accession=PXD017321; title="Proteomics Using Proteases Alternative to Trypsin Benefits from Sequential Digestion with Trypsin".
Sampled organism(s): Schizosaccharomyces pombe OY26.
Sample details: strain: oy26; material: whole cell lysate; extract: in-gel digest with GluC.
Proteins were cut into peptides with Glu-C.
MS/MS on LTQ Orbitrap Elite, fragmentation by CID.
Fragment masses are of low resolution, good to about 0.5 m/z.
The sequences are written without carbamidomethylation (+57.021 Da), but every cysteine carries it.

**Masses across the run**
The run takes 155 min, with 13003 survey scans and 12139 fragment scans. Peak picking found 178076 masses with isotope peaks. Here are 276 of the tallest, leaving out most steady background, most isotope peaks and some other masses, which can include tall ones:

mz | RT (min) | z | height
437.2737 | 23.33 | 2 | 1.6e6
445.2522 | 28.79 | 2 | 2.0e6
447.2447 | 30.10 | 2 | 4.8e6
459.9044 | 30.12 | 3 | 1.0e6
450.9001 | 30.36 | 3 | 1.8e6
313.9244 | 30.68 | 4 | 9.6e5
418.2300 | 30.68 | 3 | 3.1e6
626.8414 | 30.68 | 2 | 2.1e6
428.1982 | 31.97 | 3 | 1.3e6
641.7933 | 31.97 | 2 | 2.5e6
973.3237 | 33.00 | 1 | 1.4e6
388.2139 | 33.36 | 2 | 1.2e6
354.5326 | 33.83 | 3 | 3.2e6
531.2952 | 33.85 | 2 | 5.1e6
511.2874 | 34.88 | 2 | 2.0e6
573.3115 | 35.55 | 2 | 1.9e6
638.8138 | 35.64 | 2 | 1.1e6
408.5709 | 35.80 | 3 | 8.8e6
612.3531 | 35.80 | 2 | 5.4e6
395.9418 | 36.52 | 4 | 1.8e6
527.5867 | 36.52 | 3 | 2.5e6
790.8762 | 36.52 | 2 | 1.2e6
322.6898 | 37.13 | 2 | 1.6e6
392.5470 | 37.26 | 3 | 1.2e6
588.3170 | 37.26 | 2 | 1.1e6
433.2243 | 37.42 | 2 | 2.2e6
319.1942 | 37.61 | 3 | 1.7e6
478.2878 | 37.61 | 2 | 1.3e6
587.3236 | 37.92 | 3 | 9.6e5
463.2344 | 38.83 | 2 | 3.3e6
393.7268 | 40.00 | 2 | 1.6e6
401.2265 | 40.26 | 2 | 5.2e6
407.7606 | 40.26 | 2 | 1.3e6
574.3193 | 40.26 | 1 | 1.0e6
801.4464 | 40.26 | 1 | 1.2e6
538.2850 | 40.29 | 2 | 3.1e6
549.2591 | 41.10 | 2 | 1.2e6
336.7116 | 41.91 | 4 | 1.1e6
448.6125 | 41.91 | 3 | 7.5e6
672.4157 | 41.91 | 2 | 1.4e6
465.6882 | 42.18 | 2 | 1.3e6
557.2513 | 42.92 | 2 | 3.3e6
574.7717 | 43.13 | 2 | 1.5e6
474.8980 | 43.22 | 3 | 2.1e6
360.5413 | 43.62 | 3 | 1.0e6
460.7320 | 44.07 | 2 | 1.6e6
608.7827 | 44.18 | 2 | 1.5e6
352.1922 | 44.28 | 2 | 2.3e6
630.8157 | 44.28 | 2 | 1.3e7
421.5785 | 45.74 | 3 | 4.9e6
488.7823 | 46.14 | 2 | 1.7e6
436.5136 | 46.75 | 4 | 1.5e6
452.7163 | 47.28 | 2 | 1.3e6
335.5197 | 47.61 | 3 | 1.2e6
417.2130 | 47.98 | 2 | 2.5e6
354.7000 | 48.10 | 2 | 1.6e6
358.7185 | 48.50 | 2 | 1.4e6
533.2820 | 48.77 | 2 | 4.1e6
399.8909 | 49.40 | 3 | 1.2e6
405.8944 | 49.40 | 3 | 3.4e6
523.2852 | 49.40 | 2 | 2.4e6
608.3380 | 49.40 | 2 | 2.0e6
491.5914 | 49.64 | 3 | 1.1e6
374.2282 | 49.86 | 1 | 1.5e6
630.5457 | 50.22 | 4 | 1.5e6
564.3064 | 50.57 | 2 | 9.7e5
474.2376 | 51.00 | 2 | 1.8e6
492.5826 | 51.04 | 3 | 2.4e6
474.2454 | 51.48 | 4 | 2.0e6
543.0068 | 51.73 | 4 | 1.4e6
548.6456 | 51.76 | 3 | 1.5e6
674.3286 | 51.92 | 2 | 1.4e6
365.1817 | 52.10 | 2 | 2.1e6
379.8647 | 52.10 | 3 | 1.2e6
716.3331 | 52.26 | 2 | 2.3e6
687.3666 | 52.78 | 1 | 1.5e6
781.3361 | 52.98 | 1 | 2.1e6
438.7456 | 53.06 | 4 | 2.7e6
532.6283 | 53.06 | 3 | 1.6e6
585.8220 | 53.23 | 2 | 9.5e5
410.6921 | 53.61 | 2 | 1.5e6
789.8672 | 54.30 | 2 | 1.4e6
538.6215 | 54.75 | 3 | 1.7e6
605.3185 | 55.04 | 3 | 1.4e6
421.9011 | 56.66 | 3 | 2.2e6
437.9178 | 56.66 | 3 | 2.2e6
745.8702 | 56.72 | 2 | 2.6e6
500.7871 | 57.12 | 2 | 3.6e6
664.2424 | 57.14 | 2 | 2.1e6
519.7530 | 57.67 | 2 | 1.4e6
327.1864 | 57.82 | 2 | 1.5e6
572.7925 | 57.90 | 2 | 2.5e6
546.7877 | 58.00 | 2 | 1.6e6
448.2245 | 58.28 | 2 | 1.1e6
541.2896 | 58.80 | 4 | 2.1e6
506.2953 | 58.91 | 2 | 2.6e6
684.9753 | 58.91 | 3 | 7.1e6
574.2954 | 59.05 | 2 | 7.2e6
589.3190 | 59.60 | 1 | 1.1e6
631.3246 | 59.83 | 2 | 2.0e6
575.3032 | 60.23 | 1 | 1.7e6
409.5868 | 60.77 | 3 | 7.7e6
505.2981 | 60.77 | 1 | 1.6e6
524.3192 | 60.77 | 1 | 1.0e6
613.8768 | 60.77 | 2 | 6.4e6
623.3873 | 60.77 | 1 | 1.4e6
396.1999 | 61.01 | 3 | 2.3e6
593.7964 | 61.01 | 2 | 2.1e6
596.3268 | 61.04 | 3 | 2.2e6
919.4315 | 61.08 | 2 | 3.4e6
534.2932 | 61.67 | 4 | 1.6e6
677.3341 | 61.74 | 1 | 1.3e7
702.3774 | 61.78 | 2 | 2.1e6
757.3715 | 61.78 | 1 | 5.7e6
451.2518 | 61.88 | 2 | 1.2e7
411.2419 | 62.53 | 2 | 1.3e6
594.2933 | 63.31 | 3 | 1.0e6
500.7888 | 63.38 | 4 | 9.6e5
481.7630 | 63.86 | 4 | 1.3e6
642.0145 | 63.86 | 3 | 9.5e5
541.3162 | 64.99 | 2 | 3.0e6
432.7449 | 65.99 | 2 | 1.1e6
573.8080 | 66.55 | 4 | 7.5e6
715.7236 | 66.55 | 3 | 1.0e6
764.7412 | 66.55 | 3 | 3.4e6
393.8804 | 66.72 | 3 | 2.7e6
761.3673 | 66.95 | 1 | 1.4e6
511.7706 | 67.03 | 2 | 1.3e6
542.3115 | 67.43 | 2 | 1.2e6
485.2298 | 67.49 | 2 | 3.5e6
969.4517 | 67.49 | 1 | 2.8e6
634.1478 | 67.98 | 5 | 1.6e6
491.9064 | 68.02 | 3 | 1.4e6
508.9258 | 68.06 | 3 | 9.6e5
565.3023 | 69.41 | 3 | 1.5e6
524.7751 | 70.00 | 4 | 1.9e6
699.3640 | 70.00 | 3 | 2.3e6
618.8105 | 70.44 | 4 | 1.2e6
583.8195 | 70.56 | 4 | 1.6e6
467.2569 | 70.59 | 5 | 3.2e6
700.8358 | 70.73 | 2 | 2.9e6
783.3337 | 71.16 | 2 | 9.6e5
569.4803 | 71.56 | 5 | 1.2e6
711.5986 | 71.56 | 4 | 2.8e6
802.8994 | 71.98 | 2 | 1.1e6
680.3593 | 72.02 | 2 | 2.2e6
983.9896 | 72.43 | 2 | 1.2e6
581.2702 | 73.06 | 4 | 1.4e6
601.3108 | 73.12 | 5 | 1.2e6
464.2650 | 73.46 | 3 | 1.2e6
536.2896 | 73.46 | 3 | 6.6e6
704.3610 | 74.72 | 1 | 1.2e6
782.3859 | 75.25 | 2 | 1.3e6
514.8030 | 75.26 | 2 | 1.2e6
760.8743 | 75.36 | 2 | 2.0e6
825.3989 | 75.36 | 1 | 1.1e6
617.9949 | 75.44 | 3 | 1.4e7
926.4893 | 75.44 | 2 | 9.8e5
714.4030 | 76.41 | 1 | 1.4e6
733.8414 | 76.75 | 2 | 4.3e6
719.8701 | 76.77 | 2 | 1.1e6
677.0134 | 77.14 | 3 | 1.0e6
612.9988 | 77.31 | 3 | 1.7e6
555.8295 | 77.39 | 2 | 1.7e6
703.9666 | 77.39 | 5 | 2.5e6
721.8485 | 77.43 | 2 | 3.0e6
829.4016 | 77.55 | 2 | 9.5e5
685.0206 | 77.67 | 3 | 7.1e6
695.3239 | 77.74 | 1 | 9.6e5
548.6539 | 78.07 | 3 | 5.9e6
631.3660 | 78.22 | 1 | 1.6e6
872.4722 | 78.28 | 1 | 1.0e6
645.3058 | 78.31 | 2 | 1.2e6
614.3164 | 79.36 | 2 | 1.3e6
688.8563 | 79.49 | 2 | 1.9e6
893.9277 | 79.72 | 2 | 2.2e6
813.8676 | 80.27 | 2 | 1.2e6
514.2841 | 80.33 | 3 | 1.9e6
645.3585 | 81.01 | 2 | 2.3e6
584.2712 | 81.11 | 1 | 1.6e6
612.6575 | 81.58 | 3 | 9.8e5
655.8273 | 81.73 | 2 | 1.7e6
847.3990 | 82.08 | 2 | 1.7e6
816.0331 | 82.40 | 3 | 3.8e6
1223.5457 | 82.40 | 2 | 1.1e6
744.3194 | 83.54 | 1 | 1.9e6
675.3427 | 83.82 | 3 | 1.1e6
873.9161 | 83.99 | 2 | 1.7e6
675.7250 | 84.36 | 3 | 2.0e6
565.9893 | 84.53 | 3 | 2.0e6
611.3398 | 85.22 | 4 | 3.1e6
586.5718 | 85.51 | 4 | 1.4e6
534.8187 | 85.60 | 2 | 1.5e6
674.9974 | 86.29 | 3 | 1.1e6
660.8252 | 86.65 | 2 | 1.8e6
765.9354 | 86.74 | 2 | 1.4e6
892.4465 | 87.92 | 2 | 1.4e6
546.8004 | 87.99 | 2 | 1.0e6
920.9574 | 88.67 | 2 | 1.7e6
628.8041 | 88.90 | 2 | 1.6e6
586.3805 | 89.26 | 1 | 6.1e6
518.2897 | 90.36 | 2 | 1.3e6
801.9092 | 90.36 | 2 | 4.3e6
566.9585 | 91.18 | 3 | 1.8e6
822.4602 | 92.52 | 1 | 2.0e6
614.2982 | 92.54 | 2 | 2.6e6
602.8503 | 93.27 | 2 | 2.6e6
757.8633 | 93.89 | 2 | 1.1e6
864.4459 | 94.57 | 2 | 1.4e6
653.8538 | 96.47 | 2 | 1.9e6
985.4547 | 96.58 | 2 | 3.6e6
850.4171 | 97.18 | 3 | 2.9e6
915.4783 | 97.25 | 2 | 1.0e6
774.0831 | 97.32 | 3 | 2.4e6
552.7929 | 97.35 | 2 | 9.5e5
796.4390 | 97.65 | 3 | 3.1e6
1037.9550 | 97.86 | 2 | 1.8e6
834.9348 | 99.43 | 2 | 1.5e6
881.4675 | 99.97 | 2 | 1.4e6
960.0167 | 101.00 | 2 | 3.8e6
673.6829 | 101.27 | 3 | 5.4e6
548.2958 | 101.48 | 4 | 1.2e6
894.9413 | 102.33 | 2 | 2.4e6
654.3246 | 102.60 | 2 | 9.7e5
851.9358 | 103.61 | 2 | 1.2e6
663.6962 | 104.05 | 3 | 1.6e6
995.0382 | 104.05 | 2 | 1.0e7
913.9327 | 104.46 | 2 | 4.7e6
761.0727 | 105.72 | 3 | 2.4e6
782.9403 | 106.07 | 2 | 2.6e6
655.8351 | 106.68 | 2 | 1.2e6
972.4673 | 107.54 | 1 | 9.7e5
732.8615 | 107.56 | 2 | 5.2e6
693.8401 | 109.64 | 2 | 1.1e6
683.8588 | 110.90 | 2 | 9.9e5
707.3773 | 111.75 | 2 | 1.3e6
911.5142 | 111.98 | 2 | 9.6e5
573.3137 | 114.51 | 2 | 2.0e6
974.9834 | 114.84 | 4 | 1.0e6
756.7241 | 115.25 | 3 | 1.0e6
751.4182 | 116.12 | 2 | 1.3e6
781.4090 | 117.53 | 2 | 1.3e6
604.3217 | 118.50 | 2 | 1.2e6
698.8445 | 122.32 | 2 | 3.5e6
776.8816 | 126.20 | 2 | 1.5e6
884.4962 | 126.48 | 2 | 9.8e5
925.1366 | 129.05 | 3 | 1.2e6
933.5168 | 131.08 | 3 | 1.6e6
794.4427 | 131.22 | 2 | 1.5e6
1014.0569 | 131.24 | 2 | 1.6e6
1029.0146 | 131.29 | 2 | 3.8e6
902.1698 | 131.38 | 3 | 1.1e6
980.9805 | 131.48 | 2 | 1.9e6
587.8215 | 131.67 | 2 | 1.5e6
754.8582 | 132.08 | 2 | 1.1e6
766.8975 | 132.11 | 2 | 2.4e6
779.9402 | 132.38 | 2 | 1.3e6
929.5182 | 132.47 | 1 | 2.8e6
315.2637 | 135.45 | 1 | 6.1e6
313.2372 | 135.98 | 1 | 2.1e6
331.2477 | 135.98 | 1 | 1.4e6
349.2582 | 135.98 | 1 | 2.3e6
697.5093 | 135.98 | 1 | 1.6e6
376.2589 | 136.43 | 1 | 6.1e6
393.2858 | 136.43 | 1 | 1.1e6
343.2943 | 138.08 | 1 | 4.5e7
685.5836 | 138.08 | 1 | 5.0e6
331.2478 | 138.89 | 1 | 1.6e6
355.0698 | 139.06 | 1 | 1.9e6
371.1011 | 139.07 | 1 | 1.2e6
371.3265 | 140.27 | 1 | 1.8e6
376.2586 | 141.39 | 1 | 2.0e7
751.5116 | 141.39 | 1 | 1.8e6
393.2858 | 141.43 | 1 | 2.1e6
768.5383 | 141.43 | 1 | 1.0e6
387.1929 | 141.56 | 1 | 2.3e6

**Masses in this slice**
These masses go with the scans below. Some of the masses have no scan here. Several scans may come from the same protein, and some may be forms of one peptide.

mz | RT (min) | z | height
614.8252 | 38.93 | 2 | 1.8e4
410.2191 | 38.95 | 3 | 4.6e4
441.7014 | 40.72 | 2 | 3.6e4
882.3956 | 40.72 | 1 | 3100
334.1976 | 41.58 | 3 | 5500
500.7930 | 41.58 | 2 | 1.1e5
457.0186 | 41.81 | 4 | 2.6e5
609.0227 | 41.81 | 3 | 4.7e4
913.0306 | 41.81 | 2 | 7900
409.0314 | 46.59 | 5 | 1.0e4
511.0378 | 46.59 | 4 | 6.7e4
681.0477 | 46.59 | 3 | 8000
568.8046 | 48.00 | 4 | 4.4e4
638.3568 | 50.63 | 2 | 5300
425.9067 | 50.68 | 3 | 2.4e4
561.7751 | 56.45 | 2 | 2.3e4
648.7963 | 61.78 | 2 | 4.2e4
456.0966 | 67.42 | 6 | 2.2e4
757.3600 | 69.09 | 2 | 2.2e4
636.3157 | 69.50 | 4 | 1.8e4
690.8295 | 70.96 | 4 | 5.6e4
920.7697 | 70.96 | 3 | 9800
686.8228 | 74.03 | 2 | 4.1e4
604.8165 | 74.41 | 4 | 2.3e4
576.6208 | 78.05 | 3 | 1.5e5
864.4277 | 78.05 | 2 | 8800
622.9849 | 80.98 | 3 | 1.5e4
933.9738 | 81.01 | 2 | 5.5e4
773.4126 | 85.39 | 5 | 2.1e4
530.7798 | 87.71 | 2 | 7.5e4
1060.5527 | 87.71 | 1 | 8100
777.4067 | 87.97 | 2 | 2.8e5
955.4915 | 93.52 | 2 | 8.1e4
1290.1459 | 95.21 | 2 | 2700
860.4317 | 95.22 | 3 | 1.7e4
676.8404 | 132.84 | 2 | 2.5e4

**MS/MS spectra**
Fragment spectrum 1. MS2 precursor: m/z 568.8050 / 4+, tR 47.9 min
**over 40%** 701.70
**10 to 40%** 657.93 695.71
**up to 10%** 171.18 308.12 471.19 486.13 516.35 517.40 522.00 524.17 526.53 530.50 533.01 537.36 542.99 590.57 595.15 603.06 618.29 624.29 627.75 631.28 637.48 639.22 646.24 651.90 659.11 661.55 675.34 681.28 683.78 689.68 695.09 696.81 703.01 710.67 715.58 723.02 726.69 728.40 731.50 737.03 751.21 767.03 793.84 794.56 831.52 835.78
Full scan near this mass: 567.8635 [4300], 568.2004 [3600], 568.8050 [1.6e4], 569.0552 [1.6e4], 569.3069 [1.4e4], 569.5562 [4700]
Annotation: no assignments
Suggested sequence: no confident match

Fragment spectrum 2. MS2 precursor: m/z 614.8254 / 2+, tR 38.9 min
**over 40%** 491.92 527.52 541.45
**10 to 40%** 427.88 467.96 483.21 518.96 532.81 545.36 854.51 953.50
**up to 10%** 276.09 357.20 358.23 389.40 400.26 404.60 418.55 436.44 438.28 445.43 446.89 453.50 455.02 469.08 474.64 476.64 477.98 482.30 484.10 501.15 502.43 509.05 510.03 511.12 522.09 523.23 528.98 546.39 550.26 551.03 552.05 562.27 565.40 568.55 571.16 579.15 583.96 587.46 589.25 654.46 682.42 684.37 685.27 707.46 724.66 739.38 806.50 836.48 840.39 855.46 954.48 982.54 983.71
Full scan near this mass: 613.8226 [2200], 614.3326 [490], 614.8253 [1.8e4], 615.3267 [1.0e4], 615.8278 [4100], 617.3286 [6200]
Annotation: 684.37 -> y6; 840.39 -> y7 +R; 953.50 -> y8 +L; 276.09 -> b2 +FK; 389.40 -> b3 +L; 545.36 -> b4 +R; 682.42 -> b5 +H; 739.38 -> b6 +G; 854.51 -> b7 +D; 427.88 -> b7²⁺; 982.54 -> b8 +Q; 491.92 -> b8²⁺; 357.20 -> y3-H2O; 836.48 -> b7-H2O; 654.46 -> a5; 541.45 -> y9²⁺ or b9²⁺; 546.39 -> b4 M+1; 685.27 -> y6 M+1; 855.46 -> b7 M+1; 954.48 -> y8 M+1
Suggested sequence: FKLRHGDQVE
Reliability: 0.99
Other candidates: none close

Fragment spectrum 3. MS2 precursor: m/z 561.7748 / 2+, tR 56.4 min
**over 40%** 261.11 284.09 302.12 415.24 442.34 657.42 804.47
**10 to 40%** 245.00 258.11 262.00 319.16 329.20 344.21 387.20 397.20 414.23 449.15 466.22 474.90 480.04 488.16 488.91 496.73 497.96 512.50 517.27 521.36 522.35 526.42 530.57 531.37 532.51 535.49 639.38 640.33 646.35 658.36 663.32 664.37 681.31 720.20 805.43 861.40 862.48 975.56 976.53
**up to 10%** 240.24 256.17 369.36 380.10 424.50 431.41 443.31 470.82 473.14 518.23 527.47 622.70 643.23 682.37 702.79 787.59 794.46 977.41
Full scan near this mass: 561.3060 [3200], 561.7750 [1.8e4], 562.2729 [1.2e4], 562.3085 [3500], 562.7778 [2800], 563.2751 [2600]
Annotation: 319.16 -> y3 +GNE; 466.22 -> y4 +F; 681.31 -> y6 +NT; 794.46 -> y7 +L; 258.11 -> b2 +KE; 329.20 -> b3 +A; 442.34 -> b4 +L; 657.42 -> b6 +NT; 804.47 -> b7 +F; 861.40 -> b8 +G; 431.41 -> b8²⁺; 975.56 -> b9 +N; 302.12 -> y3-NH3; 663.32 -> y6-H2O; 240.24 -> b2-H2O; 639.38 -> b6-H2O; 787.59 -> b7-NH3; 414.23 -> a4; 443.31 -> b4 M+1; 658.36 -> b6 M+1; 682.37 -> y6 M+1; 805.43 -> b7 M+1; 862.48 -> b8 M+1
Suggested sequence: KEALNTFGNE
Reliability: 0.99
Other candidates: none close

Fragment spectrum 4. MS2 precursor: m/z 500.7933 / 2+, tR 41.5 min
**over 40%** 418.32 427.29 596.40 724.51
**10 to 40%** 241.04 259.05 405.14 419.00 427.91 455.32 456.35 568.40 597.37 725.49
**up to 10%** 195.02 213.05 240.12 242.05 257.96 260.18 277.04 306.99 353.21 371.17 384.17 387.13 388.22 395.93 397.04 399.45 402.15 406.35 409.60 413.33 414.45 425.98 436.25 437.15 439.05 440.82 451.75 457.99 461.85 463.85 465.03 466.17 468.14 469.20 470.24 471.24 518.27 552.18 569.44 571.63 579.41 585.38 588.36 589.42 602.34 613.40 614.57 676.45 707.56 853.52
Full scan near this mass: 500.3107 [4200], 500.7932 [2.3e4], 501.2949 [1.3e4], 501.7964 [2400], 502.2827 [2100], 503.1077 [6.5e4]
Annotation: 277.04 -> y2 +EE; 405.14 -> y3 +K; 518.27 -> y4 +I; 384.17 -> b3 +RIN; 596.40 -> b5 +VI; 724.51 -> b6 +K; 853.52 -> b7 +E; 427.29 -> b7²⁺; 387.13 -> y3-H2O; 579.41 -> b5-NH3; 568.40 -> a5; 597.37 -> b5 M+1; 725.49 -> b6 M+1
Suggested sequence: RINVIKEE
Reliability: 0.95
Other candidates: none close

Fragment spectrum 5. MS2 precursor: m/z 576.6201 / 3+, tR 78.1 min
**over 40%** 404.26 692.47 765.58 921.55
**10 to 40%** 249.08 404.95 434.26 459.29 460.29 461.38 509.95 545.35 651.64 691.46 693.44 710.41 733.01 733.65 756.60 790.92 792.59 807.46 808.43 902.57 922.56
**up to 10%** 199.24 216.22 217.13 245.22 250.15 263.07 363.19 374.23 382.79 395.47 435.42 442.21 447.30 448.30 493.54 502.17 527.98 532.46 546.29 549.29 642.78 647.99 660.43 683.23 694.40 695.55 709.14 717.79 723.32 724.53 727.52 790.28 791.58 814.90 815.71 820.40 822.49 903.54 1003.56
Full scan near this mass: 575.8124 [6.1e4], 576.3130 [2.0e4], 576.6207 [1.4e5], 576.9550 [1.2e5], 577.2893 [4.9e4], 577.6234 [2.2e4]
Annotation: 363.19 -> y3 +SKE; 434.26 -> y4 +A; 710.41 -> y6 +FE; 807.46 -> y7 +P; 404.26 -> y7²⁺; 651.64 -> y11²⁺; 765.58 -> y13²⁺ +ID; 814.90 -> y14²⁺ +V; 199.24 -> b2 +VV; 792.59 -> b7; 921.55 -> b8 +E; 509.95 -> b9²⁺ +P; 647.99 -> b11²⁺ +FE; 790.92 -> b14²⁺ +ASK; 545.35 -> y5-H2O; 756.60 -> y13-H2O²⁺; 435.42 -> y4 M+1; 808.43 -> y7 M+1; 922.56 -> b8 M+1
Suggested sequence: VVIDHDLEPFEASKE
Reliability: 0.98
Other candidates: none close

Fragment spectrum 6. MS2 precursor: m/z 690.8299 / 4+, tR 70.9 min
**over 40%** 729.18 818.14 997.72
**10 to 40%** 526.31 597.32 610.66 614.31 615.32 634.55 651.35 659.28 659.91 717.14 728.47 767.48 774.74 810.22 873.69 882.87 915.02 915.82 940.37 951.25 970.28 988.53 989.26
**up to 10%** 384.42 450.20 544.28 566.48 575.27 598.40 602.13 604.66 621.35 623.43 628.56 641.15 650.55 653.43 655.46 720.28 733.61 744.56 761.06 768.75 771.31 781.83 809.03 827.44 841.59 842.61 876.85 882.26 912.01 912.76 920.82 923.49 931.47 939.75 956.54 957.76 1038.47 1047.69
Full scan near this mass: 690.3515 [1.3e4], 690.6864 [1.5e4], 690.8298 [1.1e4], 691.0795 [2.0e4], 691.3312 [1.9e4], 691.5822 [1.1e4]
Annotation: 717.14 -> y14²⁺; 774.74 -> y15²⁺ +D; 818.14 -> y16²⁺ +S; 882.87 -> y17²⁺ +E; 940.37 -> y18²⁺ +D; 597.32 -> b5; 767.48 -> b7 +AV; 384.42 -> b7²⁺; 873.69 -> y17-H2O²⁺; 997.72 -> y19²⁺ or b9; 598.40 -> b5 M+1
Suggested sequence: HQALFAVDDESDDDASTLATSKQKPA
Reliability: 0.90
Other candidates: none close

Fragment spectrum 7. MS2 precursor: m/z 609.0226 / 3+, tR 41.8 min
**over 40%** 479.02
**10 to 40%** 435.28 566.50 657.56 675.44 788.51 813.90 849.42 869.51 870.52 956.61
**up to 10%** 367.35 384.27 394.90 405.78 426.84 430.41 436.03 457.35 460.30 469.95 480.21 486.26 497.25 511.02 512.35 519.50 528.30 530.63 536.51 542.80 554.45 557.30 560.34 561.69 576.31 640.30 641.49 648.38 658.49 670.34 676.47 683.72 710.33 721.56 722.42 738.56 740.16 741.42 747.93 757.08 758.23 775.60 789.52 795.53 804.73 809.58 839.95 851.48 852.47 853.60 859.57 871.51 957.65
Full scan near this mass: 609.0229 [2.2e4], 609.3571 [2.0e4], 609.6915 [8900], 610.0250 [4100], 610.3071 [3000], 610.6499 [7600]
Annotation: 460.30 -> y4; 675.44 -> y6 +SK; 788.51 -> y7 +I; 859.57 -> y8 +A; 956.61 -> y9 +P; 479.02 -> y9²⁺; 657.56 -> y13²⁺; 757.08 -> y15²⁺ +AK; 813.90 -> y16²⁺ +L; 849.42 -> y17²⁺ +A; 384.27 -> b4; 512.35 -> b5 +K; 640.30 -> b7 +AG; 869.51 -> b9 +ND; 435.28 -> b9²⁺; 519.50 -> b11²⁺ +PA; 566.50 -> y17³⁺ or b6-NH3; 839.95 -> b17²⁺ or y17-H2O²⁺; 676.47 -> y6 M+1; 789.52 -> y7 M+1; 870.52 -> b9 M+1; 957.65 -> y9 M+1
Suggested sequence: KALAKAGNDPAISKKLAE
Reliability: 0.99
Other candidates: none close

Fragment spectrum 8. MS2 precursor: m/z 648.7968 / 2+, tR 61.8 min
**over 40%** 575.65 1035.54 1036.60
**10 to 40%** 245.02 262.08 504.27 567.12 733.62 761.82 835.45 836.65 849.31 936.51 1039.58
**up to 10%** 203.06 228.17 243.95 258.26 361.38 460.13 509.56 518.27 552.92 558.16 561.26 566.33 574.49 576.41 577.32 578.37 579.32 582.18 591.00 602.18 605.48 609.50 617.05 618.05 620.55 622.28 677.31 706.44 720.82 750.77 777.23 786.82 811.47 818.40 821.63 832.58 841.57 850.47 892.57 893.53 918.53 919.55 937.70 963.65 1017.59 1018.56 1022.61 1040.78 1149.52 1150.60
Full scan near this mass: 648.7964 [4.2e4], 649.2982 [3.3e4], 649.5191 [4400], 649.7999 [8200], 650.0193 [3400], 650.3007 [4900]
Annotation: 262.08 -> y2 +NE; 361.38 -> y3 +V; 1039.58 -> y8; 258.26 -> b2 +WA; 577.32 -> b4 +YR; 706.44 -> b5 +E; 835.45 -> b6 +E; 936.51 -> b7 +T; 1035.54 -> b8 +V; 518.27 -> b8²⁺; 1149.52 -> b9 +N; 575.65 -> b9²⁺; 1022.61 -> y8-NH3; 818.40 -> b6-NH3; 918.53 -> b7-H2O; 919.55 -> b7-NH3; 1017.59 -> b8-H2O; 1018.56 -> b8-NH3; 937.70 -> b7 M+1; 1036.60 -> b8 M+1
Suggested sequence: WAYREETVNE
Reliability: 0.99
Other candidates: none close

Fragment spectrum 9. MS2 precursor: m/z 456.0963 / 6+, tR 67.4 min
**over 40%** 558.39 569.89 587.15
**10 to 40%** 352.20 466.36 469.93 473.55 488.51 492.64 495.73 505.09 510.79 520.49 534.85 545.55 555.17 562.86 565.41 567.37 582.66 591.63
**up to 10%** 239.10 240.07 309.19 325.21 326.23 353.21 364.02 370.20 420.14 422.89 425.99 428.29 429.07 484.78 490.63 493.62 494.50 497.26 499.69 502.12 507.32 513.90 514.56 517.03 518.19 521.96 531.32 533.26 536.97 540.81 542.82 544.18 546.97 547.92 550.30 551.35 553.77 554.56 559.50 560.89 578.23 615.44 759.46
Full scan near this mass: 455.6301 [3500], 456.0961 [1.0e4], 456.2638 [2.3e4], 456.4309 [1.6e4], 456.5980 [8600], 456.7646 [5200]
Annotation: no assignments
Suggested sequence: no peptide assigned

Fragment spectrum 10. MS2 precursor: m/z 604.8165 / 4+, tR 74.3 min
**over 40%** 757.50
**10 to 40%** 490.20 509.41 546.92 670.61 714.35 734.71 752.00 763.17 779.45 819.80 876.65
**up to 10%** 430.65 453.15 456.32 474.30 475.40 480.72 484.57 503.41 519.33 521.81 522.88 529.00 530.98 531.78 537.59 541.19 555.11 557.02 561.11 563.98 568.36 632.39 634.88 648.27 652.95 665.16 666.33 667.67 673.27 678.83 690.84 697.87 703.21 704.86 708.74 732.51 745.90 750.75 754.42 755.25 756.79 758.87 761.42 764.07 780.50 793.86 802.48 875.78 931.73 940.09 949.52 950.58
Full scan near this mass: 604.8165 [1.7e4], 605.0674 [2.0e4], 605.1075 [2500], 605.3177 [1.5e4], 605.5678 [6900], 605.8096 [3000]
Annotation: 666.33 -> y5; 779.45 -> y6 +L; 949.52 -> y8 +GL; 456.32 -> b4; 670.61 -> b11²⁺; 734.71 -> b12²⁺ +Q; 490.20 -> b12³⁺; 763.17 -> b13²⁺ +G; 819.80 -> b14²⁺ +L; 546.92 -> b14³⁺; 714.35 -> b18³⁺; 757.50 -> b19³⁺ or y19-H2O³⁺; 780.50 -> y6 M+1; 950.58 -> y8 M+1
Suggested sequence: KQKAYYRLGCAQGLLKNFEE
Reliability: 0.98
Other candidates: none close

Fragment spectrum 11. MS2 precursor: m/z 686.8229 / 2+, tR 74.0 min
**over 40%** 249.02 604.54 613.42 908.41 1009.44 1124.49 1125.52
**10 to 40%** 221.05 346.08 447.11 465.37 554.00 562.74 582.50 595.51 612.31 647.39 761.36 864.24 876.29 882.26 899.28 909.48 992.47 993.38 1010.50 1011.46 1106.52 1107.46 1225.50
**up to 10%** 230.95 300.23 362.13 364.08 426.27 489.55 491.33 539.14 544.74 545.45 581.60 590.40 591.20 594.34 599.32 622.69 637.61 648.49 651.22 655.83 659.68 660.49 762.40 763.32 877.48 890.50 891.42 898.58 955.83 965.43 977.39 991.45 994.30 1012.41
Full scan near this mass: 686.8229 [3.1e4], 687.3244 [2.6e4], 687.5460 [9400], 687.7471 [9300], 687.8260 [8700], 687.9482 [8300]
Annotation: 249.02 -> y2 +TE; 364.08 -> y3 +D; 612.31 -> y5 +FT; 882.26 -> y7 +RN; 1124.49 -> y9 +IE; 362.13 -> b3 +TFI; 491.33 -> b4 +E; 647.39 -> b5 +R; 761.36 -> b6 +N; 908.41 -> b7 +F; 1009.44 -> b8 +T; 1225.50 -> b10 +DT; 613.42 -> b10²⁺; 346.08 -> y3-H2O; 447.11 -> y4-H2O; 594.34 -> y5-H2O; 864.24 -> y7-H2O; 993.38 -> y8-H2O; 890.50 -> b7-H2O; 891.42 -> b7-NH3; 991.45 -> b8-H2O; 992.47 -> b8-NH3; 221.05 -> a2; 562.74 -> y9²⁺ or b9²⁺; 1106.52 -> b9-H2O or y9-H2O; 648.49 -> b5 M+1; 762.40 -> b6 M+1; 909.48 -> b7 M+1; 1010.50 -> b8 M+1; 1125.52 -> y9 M+1
Suggested sequence: TFIERNFTDTE
Reliability: 0.99
Other candidates: none close

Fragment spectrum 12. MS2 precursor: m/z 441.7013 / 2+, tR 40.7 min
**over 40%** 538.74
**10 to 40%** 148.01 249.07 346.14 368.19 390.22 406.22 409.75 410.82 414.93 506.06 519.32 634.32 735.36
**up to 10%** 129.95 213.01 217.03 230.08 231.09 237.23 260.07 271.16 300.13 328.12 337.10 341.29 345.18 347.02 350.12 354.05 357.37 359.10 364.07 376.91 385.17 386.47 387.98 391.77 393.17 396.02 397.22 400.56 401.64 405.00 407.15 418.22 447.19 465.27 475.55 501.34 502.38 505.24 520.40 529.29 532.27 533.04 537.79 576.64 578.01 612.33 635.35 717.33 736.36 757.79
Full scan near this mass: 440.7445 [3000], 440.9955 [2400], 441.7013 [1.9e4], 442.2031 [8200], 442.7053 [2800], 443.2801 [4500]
Compared with scan 11, the neutral mass is about 490.24 Da lighter. Recurring here: scan 11's y2, y3 and y5. Shifted by that mass, divided by the ion's charge: scan 11's b6 to 271.16 (b2 here), b7 to 418.22 (b3 here), b8 to 519.32 (b4 here), b10 to 735.36 (b6 here), b10²⁺ to 368.19 (b6²⁺ here).
Annotation: 148.01 -> y1 +E; 249.07 -> y2 +T; 364.07 -> y3 +D; 465.27 -> y4 +T; 612.33 -> y5 +F; 271.16 -> b2 +RN; 418.22 -> b3 +F; 519.32 -> b4 +T; 634.32 -> b5 +D; 735.36 -> b6 +T; 368.19 -> b6²⁺; 346.14 -> y3-H2O; 447.19 -> y4-H2O; 501.34 -> b4-H2O; 717.33 -> b6-H2O; 390.22 -> a3; 520.40 -> b4 M+1; 635.35 -> b5 M+1; 736.36 -> b6 M+1
Suggested sequence: RNFTDTE
Reliability: 0.90
Other candidates: none close

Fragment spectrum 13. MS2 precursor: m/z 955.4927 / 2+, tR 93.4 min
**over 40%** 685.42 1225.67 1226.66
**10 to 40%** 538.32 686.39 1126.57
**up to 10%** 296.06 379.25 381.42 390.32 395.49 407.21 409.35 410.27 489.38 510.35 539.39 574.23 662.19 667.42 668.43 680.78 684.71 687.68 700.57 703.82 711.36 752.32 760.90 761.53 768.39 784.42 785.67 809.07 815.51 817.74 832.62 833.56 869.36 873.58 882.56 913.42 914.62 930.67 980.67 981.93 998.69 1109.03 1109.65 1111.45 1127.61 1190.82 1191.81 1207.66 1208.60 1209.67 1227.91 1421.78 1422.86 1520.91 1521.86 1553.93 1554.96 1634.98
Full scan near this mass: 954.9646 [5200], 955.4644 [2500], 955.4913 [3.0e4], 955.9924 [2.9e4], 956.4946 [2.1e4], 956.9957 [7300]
Annotation: 390.32 -> y3 +IEE; 685.42 -> y6 +PVV; 784.42 -> y7 +V; 980.67 -> y9 +PV; 815.51 -> b7; 1126.57 -> b10 +DPV; 1225.67 -> b11 +V; 1421.78 -> b13 +PV; 1520.91 -> b14 +V; 913.42 -> b8-NH3; 1207.66 -> b11-H2O; 1208.60 -> b11-NH3; 686.39 -> y6 M+1; 914.62 -> b8-NH3 M+1; 1127.61 -> b10 M+1; 1209.67 -> b11-NH3 M+1; 1226.66 -> b11 M+1; 1422.86 -> b13 M+1; 1521.86 -> b14 M+1
Suggested sequence: NLETKNDDPVVPVVIEE
Reliability: 0.99
Other candidates: none close

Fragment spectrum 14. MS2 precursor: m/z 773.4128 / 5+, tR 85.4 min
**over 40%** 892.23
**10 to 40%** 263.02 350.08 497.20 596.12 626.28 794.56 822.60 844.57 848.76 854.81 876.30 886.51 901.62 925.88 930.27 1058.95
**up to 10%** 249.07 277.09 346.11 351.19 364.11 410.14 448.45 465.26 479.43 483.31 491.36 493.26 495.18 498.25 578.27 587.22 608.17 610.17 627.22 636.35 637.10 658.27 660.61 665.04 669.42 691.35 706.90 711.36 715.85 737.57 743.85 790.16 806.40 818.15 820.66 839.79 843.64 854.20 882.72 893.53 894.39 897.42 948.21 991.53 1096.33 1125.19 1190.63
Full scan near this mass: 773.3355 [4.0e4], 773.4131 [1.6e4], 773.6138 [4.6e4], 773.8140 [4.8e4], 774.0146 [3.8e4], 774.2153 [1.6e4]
Annotation: 491.36 -> y4; 578.27 -> y5 +S; 691.35 -> y6 +I; 806.40 -> y7 +D; 893.53 -> y8 +S; 1190.63 -> y11 +PAE; 596.12 -> y11²⁺; 1058.95 -> y30³⁺; 854.20 -> b24³⁺; 892.23 -> b25³⁺ +L; 876.30 -> y8-NH3; 346.11 -> y3-NH3 or y6²⁺
Suggested sequence: KAVYLNPLARASKSKAGTWTFPATLPAESDISKTNE
Reliability: 0.90
Other candidates: none close

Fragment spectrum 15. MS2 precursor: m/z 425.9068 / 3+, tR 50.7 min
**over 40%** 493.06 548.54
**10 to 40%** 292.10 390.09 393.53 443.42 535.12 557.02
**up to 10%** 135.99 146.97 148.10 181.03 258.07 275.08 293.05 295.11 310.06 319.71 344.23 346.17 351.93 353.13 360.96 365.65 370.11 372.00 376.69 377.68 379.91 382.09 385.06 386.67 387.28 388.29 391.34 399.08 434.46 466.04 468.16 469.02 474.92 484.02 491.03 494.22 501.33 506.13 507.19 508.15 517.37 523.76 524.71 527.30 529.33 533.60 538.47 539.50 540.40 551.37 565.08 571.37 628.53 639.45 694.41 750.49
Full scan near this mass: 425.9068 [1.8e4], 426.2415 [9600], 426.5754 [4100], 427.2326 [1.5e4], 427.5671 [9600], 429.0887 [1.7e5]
Annotation: 346.17 -> y3 +PTE; 393.53 -> y7²⁺; 443.42 -> y8²⁺ +V; 493.06 -> y9²⁺ +V; 557.02 -> y10²⁺ +Q; 292.10 -> b2 +YQ; 391.34 -> b3 +V; 565.08 -> b10²⁺; 275.08 -> b2-NH3; 529.33 -> b5-H2O; 135.99 -> imm Y
Suggested sequence: YQVVGRKVPTE
Reliability: 0.99
Other candidates: none close

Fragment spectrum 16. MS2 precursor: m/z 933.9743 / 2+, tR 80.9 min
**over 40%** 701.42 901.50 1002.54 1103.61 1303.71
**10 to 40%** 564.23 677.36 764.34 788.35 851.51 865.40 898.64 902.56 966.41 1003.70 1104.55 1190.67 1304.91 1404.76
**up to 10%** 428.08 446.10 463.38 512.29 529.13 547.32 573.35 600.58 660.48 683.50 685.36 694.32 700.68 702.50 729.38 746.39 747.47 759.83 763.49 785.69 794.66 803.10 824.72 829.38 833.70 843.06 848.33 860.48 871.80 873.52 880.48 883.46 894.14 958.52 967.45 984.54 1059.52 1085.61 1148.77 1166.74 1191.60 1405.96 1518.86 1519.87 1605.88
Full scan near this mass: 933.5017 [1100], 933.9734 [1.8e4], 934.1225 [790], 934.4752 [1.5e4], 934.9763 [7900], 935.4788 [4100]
Annotation: 564.23 -> y5; 677.36 -> y6 +L; 764.34 -> y7 +S; 865.40 -> y8 +T; 966.41 -> y9 +T; 573.35 -> b5; 701.42 -> b6 +Q; 788.35 -> b7 +S; 901.50 -> b8 +L; 1002.54 -> b9 +T; 1103.61 -> b10 +T; 1190.67 -> b11 +S; 1303.71 -> b12 +L; 1404.76 -> b13 +T; 1518.86 -> b14 +N; 1605.88 -> b15 +S; 860.48 -> b16²⁺ +N; 446.10 -> y4-NH3; 746.39 -> y7-H2O; 848.33 -> y8-NH3; 683.50 -> b6-H2O; 984.54 -> b9-H2O; 1085.61 -> b10-H2O; 873.52 -> a8; 702.50 -> b6 M+1; 902.56 -> b8 M+1; 967.45 -> y9 M+1; 1003.70 -> b9 M+1; 1104.55 -> b10 M+1; 1191.60 -> b11 M+1; 1304.91 -> b12 M+1; 1519.87 -> b14 M+1
Suggested sequence: TTRTLQSLTTSLTNSNE
Reliability: 0.99
Other candidates: none close

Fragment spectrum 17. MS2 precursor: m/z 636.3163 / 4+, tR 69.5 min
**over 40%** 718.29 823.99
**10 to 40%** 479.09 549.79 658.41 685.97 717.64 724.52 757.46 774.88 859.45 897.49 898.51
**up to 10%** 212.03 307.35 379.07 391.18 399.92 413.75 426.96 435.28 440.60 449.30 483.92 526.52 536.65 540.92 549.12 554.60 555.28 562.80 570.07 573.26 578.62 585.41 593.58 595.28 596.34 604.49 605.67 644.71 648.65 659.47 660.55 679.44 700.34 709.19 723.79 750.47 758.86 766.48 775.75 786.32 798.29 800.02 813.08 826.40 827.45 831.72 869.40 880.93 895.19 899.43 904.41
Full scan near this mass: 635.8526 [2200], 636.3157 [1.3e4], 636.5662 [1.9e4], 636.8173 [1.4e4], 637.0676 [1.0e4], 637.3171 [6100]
Annotation: 904.41 -> y8; 718.29 -> y13²⁺; 479.09 -> y13³⁺; 774.88 -> y14²⁺ +N; 826.40 -> b6; 897.49 -> b7 +A; 658.41 -> b11-H2O²⁺; 898.51 -> b7 M+1
Suggested sequence: RKYCFAAPNPQASFAGRWSAKE
Reliability: 0.90
Other candidates: none close

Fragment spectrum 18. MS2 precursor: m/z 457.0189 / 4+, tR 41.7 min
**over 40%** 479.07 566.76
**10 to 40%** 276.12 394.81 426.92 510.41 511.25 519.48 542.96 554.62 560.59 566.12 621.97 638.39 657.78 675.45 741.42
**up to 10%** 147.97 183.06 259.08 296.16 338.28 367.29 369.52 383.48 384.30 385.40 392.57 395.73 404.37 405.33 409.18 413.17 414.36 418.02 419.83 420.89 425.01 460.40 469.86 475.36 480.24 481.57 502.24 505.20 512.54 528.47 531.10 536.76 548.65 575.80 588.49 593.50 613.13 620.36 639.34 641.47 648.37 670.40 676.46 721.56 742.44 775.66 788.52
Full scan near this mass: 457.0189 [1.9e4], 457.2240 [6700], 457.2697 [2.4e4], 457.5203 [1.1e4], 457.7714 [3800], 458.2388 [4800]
The same neutral mass as scan 7, in a different charge state and at about the same time. Shared peaks include that scan's b4, b11²⁺, y4, y6, y7, y9²⁺ and y13²⁺.
Annotation: 147.97 -> y1 +E; 460.40 -> y4 +KLA; 588.49 -> y5 +K; 675.45 -> y6 +S; 338.28 -> y6²⁺; 788.52 -> y7 +I; 394.81 -> y7²⁺; 479.07 -> y9²⁺ +PA; 593.50 -> y11²⁺ +ND; 621.97 -> y12²⁺ +G; 657.78 -> y13²⁺ +A; 721.56 -> y14²⁺ +K; 505.20 -> y15³⁺ +A; 542.96 -> y16³⁺ +L; 384.30 -> b4; 519.48 -> b11²⁺; 367.29 -> b4-NH3; 510.41 -> b11-H2O²⁺; 566.76 -> y17³⁺ or b12-H2O²⁺; 676.46 -> y6 M+1
Suggested sequence: KALAKAGNDPAISKKLAE
Reliability: 0.99
Other candidates: none close

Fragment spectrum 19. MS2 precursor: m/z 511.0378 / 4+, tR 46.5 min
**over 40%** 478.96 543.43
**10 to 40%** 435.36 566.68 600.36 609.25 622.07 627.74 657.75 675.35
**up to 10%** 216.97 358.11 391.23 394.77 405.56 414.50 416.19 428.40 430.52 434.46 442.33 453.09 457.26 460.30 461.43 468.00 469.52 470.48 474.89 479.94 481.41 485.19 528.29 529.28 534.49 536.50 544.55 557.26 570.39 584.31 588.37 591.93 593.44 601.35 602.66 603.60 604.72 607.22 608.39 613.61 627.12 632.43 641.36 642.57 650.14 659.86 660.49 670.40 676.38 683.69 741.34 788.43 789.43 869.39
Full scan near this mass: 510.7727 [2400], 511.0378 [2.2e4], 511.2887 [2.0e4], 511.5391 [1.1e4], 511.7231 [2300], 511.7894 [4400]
Against scan 18, this peptide measures about 216.08 Da heavier. The peaks in common include scan 18's y4, y5, y6, y7, y9²⁺, y12²⁺ and y13²⁺. Moved by the same mass, divided by the ion's charge: that scan's b4 to 600.36 (b6 here), b11²⁺ to 627.74 (b13²⁺ here).
Annotation: 460.30 -> y4; 588.37 -> y5 +K; 675.35 -> y6 +S; 788.43 -> y7 +I; 478.96 -> y9²⁺ +PA; 622.07 -> y12²⁺ +GND; 657.75 -> y13²⁺ +A; 566.68 -> y17³⁺; 609.25 -> y18³⁺ +K; 216.97 -> b2 +SE; 416.19 -> b4 +KA; 529.28 -> b5 +L; 600.36 -> b6 +A; 543.43 -> b11²⁺; 627.74 -> b13²⁺ +PA; 632.43 -> b19³⁺; 601.35 -> b6 M+1; 676.38 -> y6 M+1; 789.43 -> y7 M+1
Suggested sequence: SEKALAKAGNDPAISKKLAE
Reliability: 0.99
Other candidates: none close

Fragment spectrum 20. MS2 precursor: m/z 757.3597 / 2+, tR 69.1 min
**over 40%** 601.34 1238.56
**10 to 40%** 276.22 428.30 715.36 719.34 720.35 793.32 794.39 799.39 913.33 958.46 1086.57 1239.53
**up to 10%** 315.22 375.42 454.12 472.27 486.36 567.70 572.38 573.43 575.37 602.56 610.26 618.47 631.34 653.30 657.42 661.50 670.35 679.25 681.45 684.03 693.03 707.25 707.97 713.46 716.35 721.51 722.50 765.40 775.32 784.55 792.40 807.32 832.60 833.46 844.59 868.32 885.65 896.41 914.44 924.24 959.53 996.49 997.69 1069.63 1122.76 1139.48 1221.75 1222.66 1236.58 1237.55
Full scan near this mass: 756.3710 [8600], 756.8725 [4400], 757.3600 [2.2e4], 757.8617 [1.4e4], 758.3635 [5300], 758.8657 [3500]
Annotation: 276.22 -> y2 +KE; 375.42 -> y3 +V; 601.34 -> y5 +PE; 715.36 -> y6 +N; 844.59 -> y7 +E; 958.46 -> y8 +N; 1086.57 -> y9 +Q; 657.42 -> y11²⁺ +NL; 693.03 -> y12²⁺ +A; 315.22 -> b3 +(ac)-SAN; 428.30 -> b4 +L; 670.35 -> b6 +QN; 799.39 -> b7 +E; 913.33 -> b8 +N; 1139.48 -> b10 +PE; 1238.56 -> b11 +V; 486.36 -> y4-H2O; 653.30 -> b6-NH3; 896.41 -> b8-NH3; 684.03 -> b12²⁺ or y12-H2O²⁺; 716.35 -> y6 M+1; 914.44 -> b8 M+1; 959.53 -> y8 M+1; 1239.53 -> b11 M+1
Suggested sequence: (ac)-SANLQNENPEVKE
Reliability: 0.99
Other candidates: none close

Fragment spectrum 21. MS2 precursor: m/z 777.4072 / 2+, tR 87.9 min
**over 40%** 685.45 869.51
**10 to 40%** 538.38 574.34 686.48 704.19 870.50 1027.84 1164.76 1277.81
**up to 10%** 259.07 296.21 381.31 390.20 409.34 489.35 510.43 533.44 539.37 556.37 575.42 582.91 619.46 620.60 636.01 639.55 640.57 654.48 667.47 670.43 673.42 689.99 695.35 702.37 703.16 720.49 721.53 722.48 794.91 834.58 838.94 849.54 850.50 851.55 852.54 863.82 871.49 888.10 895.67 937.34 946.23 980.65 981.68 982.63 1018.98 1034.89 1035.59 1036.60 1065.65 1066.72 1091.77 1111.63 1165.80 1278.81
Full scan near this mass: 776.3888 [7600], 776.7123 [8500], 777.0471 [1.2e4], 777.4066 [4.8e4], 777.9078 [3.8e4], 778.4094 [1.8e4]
Compared with scan 13, the neutral mass is about 356.17 Da lighter. Shared peaks include that scan's y3, y6 and y9. Shifted by that mass: that scan's b11 to 869.51 (b8 here), b13 to 1065.65 (b10 here), b14 to 1164.76 (b11 here).
Annotation: 390.20 -> y3 +IEE; 489.35 -> y4 +V; 685.45 -> y6 +PV; 980.65 -> y9 +PVV; 574.34 -> b5; 869.51 -> b8 +PVV; 1065.65 -> b10 +PV; 1164.76 -> b11 +V; 1277.81 -> b12 +I; 704.19 -> b13²⁺ +E; 667.47 -> y6-H2O; 556.37 -> b5-H2O; 654.48 -> b6-NH3; 851.55 -> b8-H2O; 575.42 -> b5 M+1; 686.48 -> y6 M+1; 870.50 -> b8 M+1; 981.68 -> y9 M+1; 1066.72 -> b10 M+1; 1165.80 -> b11 M+1; 1278.81 -> b12 M+1
Suggested sequence: TKNDDPVVPVVIEE
Reliability: 0.90
Other candidates: none close

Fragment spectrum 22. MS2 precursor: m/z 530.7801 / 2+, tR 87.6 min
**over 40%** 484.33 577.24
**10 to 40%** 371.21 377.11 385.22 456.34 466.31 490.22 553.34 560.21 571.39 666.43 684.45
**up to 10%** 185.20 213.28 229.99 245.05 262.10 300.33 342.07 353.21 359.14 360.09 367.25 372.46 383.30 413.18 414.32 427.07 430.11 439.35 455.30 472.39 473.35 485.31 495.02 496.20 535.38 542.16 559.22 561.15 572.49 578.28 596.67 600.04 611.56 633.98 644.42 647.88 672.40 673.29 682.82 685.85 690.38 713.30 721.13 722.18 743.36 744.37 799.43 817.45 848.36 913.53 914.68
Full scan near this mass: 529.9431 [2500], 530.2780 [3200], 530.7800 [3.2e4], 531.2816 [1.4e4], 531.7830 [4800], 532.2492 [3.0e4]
Annotation: 262.10 -> y2 +NE; 377.11 -> y3 +D; 490.22 -> y4 +I; 577.24 -> y5 +S; 690.38 -> y6 +I; 848.36 -> y8 +SA; 213.28 -> b2 +LV; 300.33 -> b3 +S; 371.21 -> b4 +A; 484.33 -> b5 +I; 571.39 -> b6 +S; 684.45 -> b7 +I; 799.43 -> b8 +D; 913.53 -> b9 +N; 245.05 -> y2-NH3; 359.14 -> y3-H2O; 360.09 -> y3-NH3; 559.22 -> y5-H2O; 560.21 -> y5-NH3; 672.40 -> y6-H2O; 673.29 -> y6-NH3; 743.36 -> y7-H2O; 353.21 -> b4-H2O; 466.31 -> b5-H2O; 553.34 -> b6-H2O; 666.43 -> b7-H2O; 185.20 -> a2; 456.34 -> a5; 485.31 -> b5 M+1; 561.15 -> y5-NH3 M+1; 572.49 -> b6 M+1; 578.28 -> y5 M+1
Suggested sequence: LVSAISIDNE
Reliability: 0.99
Other candidates: none close

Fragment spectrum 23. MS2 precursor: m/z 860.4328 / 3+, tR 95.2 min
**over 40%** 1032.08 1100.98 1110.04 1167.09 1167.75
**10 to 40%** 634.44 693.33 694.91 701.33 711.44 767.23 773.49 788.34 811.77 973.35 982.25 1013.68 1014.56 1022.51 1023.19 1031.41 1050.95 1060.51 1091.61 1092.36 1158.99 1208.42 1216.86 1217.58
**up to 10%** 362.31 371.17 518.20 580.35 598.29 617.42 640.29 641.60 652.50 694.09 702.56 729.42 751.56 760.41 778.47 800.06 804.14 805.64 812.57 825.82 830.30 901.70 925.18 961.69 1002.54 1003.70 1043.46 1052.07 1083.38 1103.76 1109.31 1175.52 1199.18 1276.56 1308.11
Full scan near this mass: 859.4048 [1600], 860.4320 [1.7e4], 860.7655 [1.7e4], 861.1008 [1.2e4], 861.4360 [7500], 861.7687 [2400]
Against scan 16, this peptide measures about 712.34 Da heavier. Shared peaks include that scan's b6, b7, b8, b9 and b10. Moved by the same mass, divided by the ion's charge: scan 16's b16²⁺ to 1216.86 (b23²⁺ here), y5 to 1276.56 (y12 here).
Annotation: 362.31 -> y3 +DVE; 518.20 -> y5 +GV; 617.42 -> y6 +V; 1175.52 -> y11; 1276.56 -> y12 +T; 701.33 -> b6; 788.34 -> b7 +S; 901.70 -> b8 +L; 1002.54 -> b9 +T; 1103.76 -> b10 +T; 652.50 -> b12²⁺ +SL; 925.18 -> b17²⁺; 982.25 -> b18²⁺ +N; 1031.41 -> b19²⁺ +V; 1110.04 -> b21²⁺ +GV; 1167.09 -> b22²⁺ +D; 1216.86 -> b23²⁺ +V; 1043.46 -> y10-H2O; 1022.51 -> b19-H2O²⁺; 1100.98 -> b21-H2O²⁺ or b21-NH3²⁺; 1003.70 -> b9 M+1
Suggested sequence: TTRTLQSLTTSLTNSNENVGVDVE
Reliability: 0.99
Other candidates: none close

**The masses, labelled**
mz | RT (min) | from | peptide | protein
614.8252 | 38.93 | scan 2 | FKLRHGDQVE | fas2
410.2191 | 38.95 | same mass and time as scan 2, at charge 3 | FKLRHGDQVE | fas2
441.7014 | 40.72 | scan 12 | RNFTDTE | fas2
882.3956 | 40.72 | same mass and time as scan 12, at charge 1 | RNFTDTE | fas2
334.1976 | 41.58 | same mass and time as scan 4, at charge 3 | RINVIKEE | fas2
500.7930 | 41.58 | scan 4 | RINVIKEE | fas2
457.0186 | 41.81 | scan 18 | KALAKAGNDPAISKKLAE | wis2
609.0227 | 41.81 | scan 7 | KALAKAGNDPAISKKLAE | wis2
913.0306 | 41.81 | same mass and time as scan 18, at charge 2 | KALAKAGNDPAISKKLAE | wis2
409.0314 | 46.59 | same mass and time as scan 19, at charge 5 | SEKALAKAGNDPAISKKLAE | wis2
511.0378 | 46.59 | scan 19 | SEKALAKAGNDPAISKKLAE | wis2
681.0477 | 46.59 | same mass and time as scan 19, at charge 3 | SEKALAKAGNDPAISKKLAE | wis2
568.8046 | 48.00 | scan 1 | no label | -
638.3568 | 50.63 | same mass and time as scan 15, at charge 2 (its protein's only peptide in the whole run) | YQVVGRKVPTE | rpl2001 (rests on one peptide)
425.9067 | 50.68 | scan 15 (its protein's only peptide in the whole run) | YQVVGRKVPTE | rpl2001 (rests on one peptide)
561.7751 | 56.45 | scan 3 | KEALNTFGNE | fas2
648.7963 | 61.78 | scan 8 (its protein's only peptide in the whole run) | WAYREETVNE | SPCC1840.07c (rests on one peptide)
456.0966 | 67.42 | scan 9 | no label | -
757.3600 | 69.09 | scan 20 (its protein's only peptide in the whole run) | (ac)-SANLQNENPEVKE | SPAC144.16 (rests on one peptide)
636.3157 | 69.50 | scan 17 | RKYCFAAPNPQASFAGRWSAKE | fas2
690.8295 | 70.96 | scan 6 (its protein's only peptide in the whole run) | HQALFAVDDESDDDASTLATSKQKPA | SPAC26H5.07c (rests on one peptide)
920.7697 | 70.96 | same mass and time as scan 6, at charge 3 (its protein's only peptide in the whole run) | HQALFAVDDESDDDASTLATSKQKPA | SPAC26H5.07c (rests on one peptide)
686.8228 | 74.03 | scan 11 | TFIERNFTDTE | fas2
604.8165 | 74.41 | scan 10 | KQKAYYRLGCAQGLLKNFEE | wis2
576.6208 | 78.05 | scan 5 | VVIDHDLEPFEASKE | fas2
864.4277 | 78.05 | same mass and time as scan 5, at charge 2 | VVIDHDLEPFEASKE | fas2
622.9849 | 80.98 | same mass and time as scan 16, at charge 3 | TTRTLQSLTTSLTNSNE | fas2
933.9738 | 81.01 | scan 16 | TTRTLQSLTTSLTNSNE | fas2
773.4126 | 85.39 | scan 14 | KAVYLNPLARASKSKAGTWTFPATLPAESDISKTNE | fas2
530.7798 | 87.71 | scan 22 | LVSAISIDNE | fas2
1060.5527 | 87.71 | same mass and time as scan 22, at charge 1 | LVSAISIDNE | fas2
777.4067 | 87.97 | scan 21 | TKNDDPVVPVVIEE | wis2
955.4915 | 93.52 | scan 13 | NLETKNDDPVVPVVIEE | wis2
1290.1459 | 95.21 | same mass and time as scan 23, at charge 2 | TTRTLQSLTTSLTNSNENVGVDVE | fas2
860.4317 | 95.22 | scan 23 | TTRTLQSLTTSLTNSNENVGVDVE | fas2
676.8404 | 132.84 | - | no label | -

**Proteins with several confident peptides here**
- Scans 2, 3, 4, 5, 11, 12, 14, 16, 17, 22 and 23: 11 peptides of Fatty acid synthase subunit alpha (fas2, Q10289). These scans cover residues 1082-1096, 1101-1110, 1448-1455, 1461-1470 and 1671-1773 of its 1842 residues.
- Scans 7, 10, 13, 18, 19 and 21: 5 peptides of 40 kDa peptidyl-prolyl cis-trans isomerase (wis2, Q11004). These scans cover residues 147-163 and 296-335 of its 356 residues.